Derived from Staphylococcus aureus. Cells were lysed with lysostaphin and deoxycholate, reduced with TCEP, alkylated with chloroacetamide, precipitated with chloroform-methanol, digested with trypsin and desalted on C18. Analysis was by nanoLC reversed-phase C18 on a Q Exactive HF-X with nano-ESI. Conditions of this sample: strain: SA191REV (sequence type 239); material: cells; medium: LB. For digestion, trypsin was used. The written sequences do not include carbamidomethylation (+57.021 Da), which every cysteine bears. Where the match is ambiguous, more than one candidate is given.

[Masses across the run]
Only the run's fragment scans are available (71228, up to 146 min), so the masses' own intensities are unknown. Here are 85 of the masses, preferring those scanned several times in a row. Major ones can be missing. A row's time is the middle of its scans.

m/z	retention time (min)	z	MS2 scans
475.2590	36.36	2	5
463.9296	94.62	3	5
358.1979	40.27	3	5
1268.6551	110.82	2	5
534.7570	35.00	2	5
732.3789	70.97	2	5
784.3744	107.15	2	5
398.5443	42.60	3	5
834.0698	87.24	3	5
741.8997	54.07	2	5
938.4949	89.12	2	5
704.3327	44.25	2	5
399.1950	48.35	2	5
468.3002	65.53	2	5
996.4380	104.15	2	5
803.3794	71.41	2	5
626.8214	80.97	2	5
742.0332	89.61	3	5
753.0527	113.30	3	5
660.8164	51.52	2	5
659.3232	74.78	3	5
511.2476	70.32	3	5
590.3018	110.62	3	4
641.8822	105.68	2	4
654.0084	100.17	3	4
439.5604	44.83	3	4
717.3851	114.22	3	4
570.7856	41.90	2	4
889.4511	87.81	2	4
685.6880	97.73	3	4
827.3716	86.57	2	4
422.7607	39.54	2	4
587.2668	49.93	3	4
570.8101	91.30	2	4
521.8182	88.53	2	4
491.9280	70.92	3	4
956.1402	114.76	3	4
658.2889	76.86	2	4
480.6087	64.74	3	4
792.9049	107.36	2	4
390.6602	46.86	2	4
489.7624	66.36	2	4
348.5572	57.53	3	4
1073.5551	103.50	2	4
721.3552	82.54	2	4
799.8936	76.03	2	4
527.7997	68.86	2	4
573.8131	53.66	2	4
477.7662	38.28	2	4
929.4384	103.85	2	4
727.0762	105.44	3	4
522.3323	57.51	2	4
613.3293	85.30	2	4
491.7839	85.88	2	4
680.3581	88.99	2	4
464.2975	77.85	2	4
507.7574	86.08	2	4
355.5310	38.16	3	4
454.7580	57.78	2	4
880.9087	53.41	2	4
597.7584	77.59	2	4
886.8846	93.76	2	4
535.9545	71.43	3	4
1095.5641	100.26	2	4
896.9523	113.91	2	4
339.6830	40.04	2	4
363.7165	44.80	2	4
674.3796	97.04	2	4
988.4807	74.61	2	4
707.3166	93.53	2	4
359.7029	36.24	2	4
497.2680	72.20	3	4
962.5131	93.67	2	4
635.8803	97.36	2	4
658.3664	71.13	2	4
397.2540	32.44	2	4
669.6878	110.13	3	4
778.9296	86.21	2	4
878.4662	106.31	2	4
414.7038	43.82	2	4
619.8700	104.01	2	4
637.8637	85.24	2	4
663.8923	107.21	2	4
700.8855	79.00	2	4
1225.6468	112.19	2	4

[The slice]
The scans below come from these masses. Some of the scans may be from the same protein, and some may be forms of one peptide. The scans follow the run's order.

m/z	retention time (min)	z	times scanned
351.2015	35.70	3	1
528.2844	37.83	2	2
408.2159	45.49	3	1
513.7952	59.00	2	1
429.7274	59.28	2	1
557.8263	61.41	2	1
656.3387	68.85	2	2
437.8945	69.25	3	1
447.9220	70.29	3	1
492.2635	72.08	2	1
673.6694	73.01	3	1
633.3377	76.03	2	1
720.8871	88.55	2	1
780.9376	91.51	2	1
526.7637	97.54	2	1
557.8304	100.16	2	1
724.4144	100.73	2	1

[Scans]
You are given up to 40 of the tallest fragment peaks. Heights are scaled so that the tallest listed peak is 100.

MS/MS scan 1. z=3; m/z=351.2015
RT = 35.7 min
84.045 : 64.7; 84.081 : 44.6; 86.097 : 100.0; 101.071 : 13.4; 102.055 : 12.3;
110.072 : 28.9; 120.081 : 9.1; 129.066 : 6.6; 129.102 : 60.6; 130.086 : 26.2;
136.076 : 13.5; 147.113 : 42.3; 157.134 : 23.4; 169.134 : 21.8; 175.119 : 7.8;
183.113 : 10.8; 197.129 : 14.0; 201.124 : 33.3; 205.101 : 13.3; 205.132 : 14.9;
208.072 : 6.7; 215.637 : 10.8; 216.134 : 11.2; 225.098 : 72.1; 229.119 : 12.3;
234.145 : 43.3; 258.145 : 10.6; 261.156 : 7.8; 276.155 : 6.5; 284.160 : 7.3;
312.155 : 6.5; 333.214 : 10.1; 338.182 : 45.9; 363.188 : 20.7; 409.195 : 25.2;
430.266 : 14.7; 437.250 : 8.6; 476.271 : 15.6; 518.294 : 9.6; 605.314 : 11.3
Best candidate: SHIVGQPVSK - 99%
Peak assignments:
84.045,imm Q-NH3
84.081,imm K-NH3
86.097,imm L/I
101.071,imm Q
110.072,imm H
129.102,y1-H2O
130.086,y1-NH3
147.113,y1
169.134,internal PV-CO
197.129,internal PV
215.637,y4++
216.134,y2-H2O
225.098,b2
234.145,y2
284.160,internal PVS
333.214,y3
338.182,b3
430.266,y4
437.250,b4

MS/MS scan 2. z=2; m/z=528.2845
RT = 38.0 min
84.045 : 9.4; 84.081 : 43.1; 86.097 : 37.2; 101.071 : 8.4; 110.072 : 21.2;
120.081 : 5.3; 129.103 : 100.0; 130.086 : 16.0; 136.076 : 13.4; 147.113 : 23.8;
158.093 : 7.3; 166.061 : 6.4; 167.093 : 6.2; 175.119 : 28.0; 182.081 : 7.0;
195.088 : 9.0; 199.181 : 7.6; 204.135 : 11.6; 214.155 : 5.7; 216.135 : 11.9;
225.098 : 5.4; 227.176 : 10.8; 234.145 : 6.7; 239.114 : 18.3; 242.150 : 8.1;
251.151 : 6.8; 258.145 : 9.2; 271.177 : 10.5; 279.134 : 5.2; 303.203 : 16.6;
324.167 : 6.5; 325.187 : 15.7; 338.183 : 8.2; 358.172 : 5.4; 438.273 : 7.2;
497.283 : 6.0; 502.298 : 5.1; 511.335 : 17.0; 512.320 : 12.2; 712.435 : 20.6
Best candidate: THVSHIFSK - 99%
Peak assignments:
84.081,imm K-NH3
86.097,imm L/I
110.072,imm H
120.081,imm F
129.103,y1-H2O
130.086,y1-NH3
147.113,y1
216.135,y2-H2O
234.145,y2
239.114,b2
324.167,internal HVS
338.183,b3

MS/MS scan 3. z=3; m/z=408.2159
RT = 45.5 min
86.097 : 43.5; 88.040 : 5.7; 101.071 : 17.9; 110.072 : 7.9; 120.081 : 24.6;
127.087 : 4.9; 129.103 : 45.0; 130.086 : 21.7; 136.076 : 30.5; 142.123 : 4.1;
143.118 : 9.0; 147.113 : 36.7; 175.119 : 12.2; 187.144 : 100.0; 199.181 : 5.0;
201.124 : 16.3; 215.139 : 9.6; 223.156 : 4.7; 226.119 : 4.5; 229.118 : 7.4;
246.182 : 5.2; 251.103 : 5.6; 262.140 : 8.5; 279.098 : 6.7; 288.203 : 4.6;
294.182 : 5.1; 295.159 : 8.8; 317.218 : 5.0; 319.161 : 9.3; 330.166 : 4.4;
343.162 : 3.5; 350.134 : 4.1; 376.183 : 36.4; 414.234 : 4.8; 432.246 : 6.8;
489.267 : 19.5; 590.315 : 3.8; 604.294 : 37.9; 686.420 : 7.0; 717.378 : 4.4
Best candidate: LKGDVDYDAVK - 99%
Peak assignments:
86.097,imm L/I
88.040,imm D
129.103,y1-H2O
130.086,y1-NH3
136.076,imm Y
147.113,y1
246.182,y2
317.218,y3
350.134,internal YDA
414.234,b4
432.246,y4

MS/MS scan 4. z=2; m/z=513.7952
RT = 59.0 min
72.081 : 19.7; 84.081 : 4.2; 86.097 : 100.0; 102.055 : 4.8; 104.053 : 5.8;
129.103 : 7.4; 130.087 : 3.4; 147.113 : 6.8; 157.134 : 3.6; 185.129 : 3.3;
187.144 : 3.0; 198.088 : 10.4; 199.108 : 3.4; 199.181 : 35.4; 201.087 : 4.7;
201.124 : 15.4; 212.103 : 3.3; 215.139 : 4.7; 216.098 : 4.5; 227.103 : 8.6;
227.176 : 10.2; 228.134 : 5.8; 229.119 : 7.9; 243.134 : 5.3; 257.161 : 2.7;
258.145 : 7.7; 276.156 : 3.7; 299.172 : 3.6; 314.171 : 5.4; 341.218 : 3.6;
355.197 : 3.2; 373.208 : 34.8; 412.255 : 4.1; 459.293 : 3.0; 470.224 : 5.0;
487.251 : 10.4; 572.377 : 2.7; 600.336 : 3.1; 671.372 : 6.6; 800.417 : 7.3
Best candidate: ILEAINPEK - 99%
Peak assignments:
84.081,imm K-NH3
86.097,imm L/I
102.055,imm E
129.103,y1-H2O
130.087,y1-NH3
147.113,y1
157.134,internal AI-CO
185.129,internal AI
199.108,internal PE-CO
199.181,a2
201.087,internal EA
212.103,internal NP
215.139,internal LE-CO
227.103,internal PE
227.176,b2
228.134,internal IN
243.134,internal LE
258.145,y2-H2O
276.156,y2
299.172,internal AIN
314.171,internal LEA
355.197,y3-H2O
373.208,y3
470.224,y4-NH3
487.251,y4
600.336,y5
671.372,y6
800.417,y7

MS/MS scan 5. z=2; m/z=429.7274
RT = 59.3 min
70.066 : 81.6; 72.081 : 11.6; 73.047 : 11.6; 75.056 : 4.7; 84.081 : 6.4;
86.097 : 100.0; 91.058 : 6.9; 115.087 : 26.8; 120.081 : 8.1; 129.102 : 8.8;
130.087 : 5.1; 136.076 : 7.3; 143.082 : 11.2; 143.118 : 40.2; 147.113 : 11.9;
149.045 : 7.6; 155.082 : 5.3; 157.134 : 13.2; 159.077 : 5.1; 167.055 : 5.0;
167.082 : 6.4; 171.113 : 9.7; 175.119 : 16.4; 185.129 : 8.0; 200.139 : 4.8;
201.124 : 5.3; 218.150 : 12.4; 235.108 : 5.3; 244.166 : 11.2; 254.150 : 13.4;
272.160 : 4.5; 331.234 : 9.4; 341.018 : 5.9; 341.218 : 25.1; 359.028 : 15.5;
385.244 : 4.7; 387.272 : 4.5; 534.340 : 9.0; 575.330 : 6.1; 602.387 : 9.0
Best candidate: DAPGFPVR - 90%
Peak assignments:
70.066,imm P
72.081,imm V
120.081,imm F
159.077,a2
175.119,y1
575.330,y5

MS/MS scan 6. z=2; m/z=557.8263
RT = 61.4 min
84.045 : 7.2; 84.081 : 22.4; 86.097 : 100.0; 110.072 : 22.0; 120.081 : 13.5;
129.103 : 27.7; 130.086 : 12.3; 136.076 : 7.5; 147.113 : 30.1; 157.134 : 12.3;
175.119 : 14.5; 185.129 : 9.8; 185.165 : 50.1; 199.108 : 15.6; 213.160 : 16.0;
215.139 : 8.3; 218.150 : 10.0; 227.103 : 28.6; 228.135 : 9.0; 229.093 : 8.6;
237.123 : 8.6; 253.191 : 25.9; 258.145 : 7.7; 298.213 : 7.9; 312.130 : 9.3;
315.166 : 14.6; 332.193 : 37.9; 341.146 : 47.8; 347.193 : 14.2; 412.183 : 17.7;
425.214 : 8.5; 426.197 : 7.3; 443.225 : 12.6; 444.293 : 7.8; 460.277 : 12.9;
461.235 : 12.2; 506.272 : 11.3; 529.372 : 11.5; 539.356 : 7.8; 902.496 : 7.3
Best candidate: VLNNTLLAEK - 80%; anything else - 20%
Peak assignments:
84.045,imm E-H2O
84.081,imm K-NH3
86.097,imm L/I
129.103,y1-H2O
130.086,y1-NH3
147.113,y1
185.165,a2
213.160,b2
258.145,y2-H2O
298.213,internal LLA
347.193,y3
443.225,internal LNNT
460.277,y4
902.496,y8

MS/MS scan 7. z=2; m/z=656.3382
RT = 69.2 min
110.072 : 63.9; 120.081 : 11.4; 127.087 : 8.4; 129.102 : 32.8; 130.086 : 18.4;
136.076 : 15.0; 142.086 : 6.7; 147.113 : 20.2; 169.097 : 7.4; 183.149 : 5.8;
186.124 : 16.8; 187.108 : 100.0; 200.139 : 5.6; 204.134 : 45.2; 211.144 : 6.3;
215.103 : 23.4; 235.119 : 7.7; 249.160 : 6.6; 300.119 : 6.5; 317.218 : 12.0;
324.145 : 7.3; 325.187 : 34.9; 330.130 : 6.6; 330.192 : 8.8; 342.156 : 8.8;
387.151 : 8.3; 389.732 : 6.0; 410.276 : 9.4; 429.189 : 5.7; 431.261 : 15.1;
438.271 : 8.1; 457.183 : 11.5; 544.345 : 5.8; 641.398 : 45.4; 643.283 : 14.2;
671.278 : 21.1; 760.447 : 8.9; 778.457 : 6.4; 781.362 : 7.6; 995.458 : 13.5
Best candidate: DVDGFHPINIGK - 99%
Peak assignments:
110.072,imm H
120.081,imm F
129.102,y1-H2O
130.086,y1-NH3
147.113,y1
183.149,internal PI-CO
186.124,y2-H2O
187.108,a2
204.134,y2
211.144,internal PI
215.103,b2
235.119,internal HP
317.218,y3
325.187,internal PIN
330.130,b3
342.156,internal GFH
387.151,b4
389.732,y7++
431.261,y4
438.271,internal PINI
457.183,internal DGFH
544.345,y5
641.398,y6
643.283,a6
671.278,b6
778.457,y7
995.458,b9

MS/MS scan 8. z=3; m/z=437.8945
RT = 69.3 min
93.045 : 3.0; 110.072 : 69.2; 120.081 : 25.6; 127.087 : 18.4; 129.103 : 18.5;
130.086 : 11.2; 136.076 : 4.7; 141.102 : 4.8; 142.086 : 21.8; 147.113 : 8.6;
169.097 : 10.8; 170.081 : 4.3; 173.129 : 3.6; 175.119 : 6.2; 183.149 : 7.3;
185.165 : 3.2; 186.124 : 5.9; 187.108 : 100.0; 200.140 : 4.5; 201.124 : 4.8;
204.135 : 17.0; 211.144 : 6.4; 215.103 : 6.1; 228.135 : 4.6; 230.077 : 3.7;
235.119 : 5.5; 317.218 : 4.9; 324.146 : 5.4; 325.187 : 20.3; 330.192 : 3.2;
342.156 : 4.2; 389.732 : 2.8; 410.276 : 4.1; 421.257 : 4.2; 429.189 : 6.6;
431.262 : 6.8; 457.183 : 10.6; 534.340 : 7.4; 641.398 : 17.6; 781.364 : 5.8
The same neutral mass as scan 7, in a different charge state and at about the same time. The peaks in common include that scan's b2, y1, y2, y3, y4, y6 and y7++.
Best candidate: DVDGFHPINIGK - 99%
Peak assignments:
110.072,imm H
120.081,imm F
129.103,y1-H2O
130.086,y1-NH3
147.113,y1
183.149,internal PI-CO
186.124,y2-H2O
187.108,a2
200.140,internal IN-CO
204.135,y2
211.144,internal PI
215.103,b2
228.135,internal IN
235.119,internal HP
317.218,y3
325.187,internal PIN
342.156,internal GFH
389.732,y7++
431.262,y4
457.183,internal DGFH
641.398,y6

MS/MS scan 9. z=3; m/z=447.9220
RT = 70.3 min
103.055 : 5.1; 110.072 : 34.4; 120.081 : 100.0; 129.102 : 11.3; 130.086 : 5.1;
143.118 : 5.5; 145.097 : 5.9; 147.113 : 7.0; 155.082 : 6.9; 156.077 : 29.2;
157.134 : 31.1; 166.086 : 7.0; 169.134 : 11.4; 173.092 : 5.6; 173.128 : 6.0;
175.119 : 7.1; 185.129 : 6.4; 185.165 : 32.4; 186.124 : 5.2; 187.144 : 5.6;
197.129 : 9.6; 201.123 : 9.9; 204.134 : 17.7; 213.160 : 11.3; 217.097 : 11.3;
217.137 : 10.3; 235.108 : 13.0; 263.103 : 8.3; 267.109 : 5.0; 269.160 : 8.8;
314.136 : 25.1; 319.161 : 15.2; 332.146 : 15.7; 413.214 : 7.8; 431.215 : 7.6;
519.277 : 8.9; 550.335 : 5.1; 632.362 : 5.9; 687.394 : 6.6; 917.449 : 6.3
Best candidate: VILVDDHYIVR - 99%
Peak assignments:
110.072,imm H
175.119,y1
185.165,a2
213.160,b2
550.335,y4
687.394,y5
917.449,y7

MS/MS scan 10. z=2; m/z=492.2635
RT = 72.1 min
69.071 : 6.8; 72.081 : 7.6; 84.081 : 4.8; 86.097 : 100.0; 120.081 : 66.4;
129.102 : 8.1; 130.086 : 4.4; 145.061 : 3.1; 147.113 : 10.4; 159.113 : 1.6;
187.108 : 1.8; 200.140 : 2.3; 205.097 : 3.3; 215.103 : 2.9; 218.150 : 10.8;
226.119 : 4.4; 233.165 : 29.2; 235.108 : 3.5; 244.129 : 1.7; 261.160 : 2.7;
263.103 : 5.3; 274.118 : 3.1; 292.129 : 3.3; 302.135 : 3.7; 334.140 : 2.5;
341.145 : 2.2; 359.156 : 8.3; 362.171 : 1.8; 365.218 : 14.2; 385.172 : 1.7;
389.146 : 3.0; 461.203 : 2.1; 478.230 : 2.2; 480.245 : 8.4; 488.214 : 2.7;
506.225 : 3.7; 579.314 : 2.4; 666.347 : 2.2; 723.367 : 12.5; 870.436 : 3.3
Best candidate: IFGSVDFAK - 99%
Peak assignments:
72.081,imm V
84.081,imm K-NH3
86.097,imm L/I
120.081,imm F
129.102,y1-H2O
130.086,y1-NH3
145.061,internal GS
147.113,y1
159.113,internal SV-CO
187.108,internal SV
200.140,y2-H2O
205.097,internal FG
215.103,internal VD
218.150,y2
226.119,internal GSV-H2O
233.165,a2
235.108,internal DF-CO
244.129,internal GSV
261.160,b2
263.103,internal DF
274.118,internal FGS-H2O
292.129,internal FGS
302.135,internal SVD
334.140,internal DFA
359.156,internal GSVD
362.171,internal VDF
365.218,y3
480.245,y4
579.314,y5
666.347,y6
723.367,y7
870.436,y8

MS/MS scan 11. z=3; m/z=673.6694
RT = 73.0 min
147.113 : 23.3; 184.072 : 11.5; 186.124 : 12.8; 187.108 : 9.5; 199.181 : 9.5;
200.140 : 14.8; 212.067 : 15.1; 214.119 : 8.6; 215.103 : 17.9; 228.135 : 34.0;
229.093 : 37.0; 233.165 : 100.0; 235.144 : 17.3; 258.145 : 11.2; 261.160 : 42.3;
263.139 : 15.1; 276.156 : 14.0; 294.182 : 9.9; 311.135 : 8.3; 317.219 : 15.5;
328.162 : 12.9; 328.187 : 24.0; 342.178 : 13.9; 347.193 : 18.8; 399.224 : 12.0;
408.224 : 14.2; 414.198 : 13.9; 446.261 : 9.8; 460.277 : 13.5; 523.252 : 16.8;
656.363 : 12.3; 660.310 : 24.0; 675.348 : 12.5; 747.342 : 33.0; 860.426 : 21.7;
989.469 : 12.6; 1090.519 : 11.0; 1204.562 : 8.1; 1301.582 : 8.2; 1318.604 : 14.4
Best candidate: VEAVGHETFDTDASVDVVK isolated at M+1 - 45%; QVMMRGFLVSEFANDFK - 5%; anything else - 50%
More than one peptide fits the precursor and some of the fragments.
Peak assignments for the first candidate:
147.113,y1
399.224,b4
460.277,y4
1301.582,b12

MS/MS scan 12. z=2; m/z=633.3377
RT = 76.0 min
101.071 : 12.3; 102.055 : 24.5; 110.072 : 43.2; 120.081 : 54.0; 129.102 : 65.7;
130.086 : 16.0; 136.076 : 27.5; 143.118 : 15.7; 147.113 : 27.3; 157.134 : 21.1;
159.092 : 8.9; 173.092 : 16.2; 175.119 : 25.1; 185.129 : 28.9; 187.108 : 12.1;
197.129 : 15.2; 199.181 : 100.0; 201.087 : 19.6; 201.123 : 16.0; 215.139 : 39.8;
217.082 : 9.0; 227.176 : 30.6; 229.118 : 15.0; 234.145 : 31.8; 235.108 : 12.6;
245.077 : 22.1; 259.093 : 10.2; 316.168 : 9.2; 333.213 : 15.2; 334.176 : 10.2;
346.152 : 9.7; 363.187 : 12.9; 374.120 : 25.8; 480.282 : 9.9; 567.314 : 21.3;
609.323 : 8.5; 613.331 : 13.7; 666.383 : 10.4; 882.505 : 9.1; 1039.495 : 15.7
Best candidate: EIAETLFVSEK - 65%; anything else - 35%
Peak assignments:
102.055,a1
120.081,imm F
129.102,y1-H2O
130.086,y1-NH3
147.113,y1
215.139,a2
316.168,internal FVS-H2O
334.176,internal FVS
363.187,y3
609.323,y5

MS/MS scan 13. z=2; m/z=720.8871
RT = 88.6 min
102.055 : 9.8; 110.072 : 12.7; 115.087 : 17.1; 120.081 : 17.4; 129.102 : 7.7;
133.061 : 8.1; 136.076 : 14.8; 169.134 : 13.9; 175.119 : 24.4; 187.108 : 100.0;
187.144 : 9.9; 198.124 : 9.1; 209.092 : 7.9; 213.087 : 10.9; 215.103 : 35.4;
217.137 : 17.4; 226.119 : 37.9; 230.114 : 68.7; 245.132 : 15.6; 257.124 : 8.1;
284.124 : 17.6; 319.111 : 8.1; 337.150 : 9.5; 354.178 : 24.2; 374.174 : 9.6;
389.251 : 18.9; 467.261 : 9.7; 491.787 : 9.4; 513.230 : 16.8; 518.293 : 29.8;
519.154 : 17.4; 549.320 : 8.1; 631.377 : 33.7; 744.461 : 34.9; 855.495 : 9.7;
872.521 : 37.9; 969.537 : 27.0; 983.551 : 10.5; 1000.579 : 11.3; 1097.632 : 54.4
Best candidate: DVEPQQLIETIR - 99%
Peak assignments:
102.055,imm E
175.119,y1
187.108,a2
198.124,internal PQ-CO
215.103,b2
226.119,internal PQ
257.124,internal QQ
354.178,internal PQQ
389.251,y3
467.261,internal PQQL
491.787,y8-H2O++
518.293,y4
549.320,y9++
631.377,y5
744.461,y6
855.495,y7-NH3
872.521,y7
983.551,y8-NH3
1000.579,y8
1097.632,y9

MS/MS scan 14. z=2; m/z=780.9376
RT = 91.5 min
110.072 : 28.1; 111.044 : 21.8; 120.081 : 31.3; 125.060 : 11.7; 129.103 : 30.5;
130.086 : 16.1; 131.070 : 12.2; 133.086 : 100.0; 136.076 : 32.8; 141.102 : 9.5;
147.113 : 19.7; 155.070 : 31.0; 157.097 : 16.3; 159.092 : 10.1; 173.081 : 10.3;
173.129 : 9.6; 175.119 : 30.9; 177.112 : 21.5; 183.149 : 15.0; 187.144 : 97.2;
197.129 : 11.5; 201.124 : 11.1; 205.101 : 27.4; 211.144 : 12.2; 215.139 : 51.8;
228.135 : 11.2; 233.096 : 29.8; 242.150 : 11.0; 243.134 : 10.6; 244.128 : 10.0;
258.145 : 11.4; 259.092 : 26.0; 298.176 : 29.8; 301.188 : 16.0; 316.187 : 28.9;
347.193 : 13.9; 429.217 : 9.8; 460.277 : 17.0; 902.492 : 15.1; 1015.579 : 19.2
Best candidate: TITMVLNNTLLAEK - 99%
Peak assignments:
129.103,y1-H2O
130.086,y1-NH3
147.113,y1
187.144,a2
197.129,b2-H2O
215.139,b2
258.145,y2-H2O
298.176,b3-H2O
316.187,b3
347.193,y3
429.217,b4-H2O
460.277,y4
902.492,y8
1015.579,y9

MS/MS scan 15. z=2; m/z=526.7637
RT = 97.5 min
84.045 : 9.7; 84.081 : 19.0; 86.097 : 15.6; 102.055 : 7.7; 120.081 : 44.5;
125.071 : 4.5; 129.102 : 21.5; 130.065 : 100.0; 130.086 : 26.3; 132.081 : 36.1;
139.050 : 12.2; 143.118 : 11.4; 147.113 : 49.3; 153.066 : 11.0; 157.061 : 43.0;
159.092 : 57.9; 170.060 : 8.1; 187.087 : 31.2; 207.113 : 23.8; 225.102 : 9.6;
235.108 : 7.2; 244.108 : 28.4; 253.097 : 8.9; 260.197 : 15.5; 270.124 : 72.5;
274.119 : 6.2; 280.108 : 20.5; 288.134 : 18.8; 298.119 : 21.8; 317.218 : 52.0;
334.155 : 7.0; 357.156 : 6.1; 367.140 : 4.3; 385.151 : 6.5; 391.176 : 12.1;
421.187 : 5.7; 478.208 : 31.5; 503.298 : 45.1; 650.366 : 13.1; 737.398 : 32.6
Best candidate: EWSFWGIK - 99%
Peak assignments:
84.045,imm E-H2O
84.081,imm K-NH3
86.097,imm L/I
102.055,a1
120.081,imm F
129.102,y1-H2O
130.086,y1-NH3
147.113,y1
159.092,imm W
207.113,internal SF-CO
235.108,internal SF
244.108,internal WG
260.197,y2
274.119,internal WS
288.134,a2
298.119,b2-H2O
317.218,y3
334.155,internal FW
385.151,b3-H2O
391.176,internal FWG
421.187,internal WSF
478.208,internal SFWG
503.298,y4
650.366,y5
737.398,y6

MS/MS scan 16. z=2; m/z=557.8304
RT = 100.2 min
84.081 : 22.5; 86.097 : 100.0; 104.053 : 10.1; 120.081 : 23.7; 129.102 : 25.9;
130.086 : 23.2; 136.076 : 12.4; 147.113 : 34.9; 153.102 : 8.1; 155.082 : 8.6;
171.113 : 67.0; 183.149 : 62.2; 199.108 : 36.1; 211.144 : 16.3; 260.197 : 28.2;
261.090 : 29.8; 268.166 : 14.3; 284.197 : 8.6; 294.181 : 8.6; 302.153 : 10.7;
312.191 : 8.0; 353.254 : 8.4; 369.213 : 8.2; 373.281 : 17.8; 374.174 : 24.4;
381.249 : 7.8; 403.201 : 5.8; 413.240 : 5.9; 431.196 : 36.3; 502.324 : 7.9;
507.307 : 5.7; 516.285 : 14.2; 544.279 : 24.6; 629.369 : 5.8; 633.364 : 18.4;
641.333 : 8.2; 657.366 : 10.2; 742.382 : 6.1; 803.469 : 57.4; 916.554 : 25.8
Best candidate: TPLGIMEILK - 99%
Peak assignments:
84.081,imm K-NH3
86.097,imm L/I
104.053,imm M
129.102,y1-H2O
130.086,y1-NH3
147.113,y1
171.113,a2
183.149,internal PL-CO
199.108,b2
211.144,internal PL
260.197,y2
261.090,internal ME
268.166,internal PLG
284.197,a3
294.181,b3-H2O
302.153,internal GIM
312.191,b3
369.213,b4
373.281,y3
374.174,internal IME
381.249,internal PLGI
431.196,internal GIME
502.324,y4
507.307,y9++
633.364,y5
641.333,internal PLGIME
742.382,b7
803.469,y7
916.554,y8

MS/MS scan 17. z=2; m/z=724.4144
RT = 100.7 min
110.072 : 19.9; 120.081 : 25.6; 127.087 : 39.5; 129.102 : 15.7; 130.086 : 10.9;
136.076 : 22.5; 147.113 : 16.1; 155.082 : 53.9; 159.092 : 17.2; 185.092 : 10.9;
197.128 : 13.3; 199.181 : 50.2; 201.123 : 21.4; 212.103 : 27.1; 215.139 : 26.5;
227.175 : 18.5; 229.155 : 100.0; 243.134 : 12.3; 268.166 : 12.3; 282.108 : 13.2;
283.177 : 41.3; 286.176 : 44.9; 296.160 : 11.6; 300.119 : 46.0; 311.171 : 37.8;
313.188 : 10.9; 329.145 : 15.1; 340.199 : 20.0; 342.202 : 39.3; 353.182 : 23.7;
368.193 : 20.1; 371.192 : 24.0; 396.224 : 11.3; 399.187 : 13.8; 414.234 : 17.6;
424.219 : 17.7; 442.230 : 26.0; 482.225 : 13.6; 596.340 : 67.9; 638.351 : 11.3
Best candidate: EIAGAITPVPGGVGPL - 90%
Peak assignments:
212.103,internal PGG
215.139,a2
229.155,y2
243.134,b2
268.166,y3-H2O
286.176,y3
296.160,b3-H2O
311.171,internal VPGG
313.188,internal IAGA
353.182,b4-H2O
368.193,internal PGGVG
371.192,b4
414.234,a5
424.219,b5-H2O
442.230,b5
596.340,y7
638.351,b7-H2O

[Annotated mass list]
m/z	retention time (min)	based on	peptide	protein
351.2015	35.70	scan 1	SHIVGQPVSK	folD
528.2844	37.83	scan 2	THVSHIFSK	yhcZ
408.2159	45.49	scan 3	LKGDVDYDAVK	folD
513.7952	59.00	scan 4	ILEAINPEK	folD
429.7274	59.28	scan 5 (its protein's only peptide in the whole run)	DAPGFPVR	Metal-dependent hydrolase (A0A5S9I389) (rests on one peptide)
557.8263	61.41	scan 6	VLNNTLLAEK (uncertain)	folD, if the peptide is right
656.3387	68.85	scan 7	DVDGFHPINIGK	folD
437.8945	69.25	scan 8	DVDGFHPINIGK	folD
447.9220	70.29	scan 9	VILVDDHYIVR	yhcZ
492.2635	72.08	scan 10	IFGSVDFAK	mscL
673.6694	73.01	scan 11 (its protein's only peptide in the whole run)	VEAVGHETFDTDASVDVVK isolated at M+1 (only a guess)	Metal-dependent hydrolase (A0A5S9I389), if the peptide is right (rests on one peptide)
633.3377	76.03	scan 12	EIAETLFVSEK (uncertain)	yhcZ, if the peptide is right
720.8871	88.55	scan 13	DVEPQQLIETIR	yhcZ
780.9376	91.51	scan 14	TITMVLNNTLLAEK	folD
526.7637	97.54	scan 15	EWSFWGIK	mscL
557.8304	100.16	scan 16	TPLGIMEILK	folD
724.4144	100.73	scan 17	EIAGAITPVPGGVGPL	folD

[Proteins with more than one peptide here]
- Scans 1, 3, 4, 7, 8, 14, 16 and 17: 7 peptides of Bifunctional protein FolD (folD, Q99V34). These scans cover residues 109-129, 141-150, 167-176 and 239-279 of its 286 residues. Scan 6 may belong here too.
- Scans 2, 9 and 13: 3 peptides of Two-component response regulator (YhcY) (yhcZ, A0A0U1MPM4). These scans cover residues 4-14, 106-117 and 180-188 of its 207 residues. Scan 12 may belong here too.
- Scans 10 and 15: 2 peptides of Large-conductance mechanosensitive channel (mscL, P68803). These scans cover residues 46-62 of its 120 residues.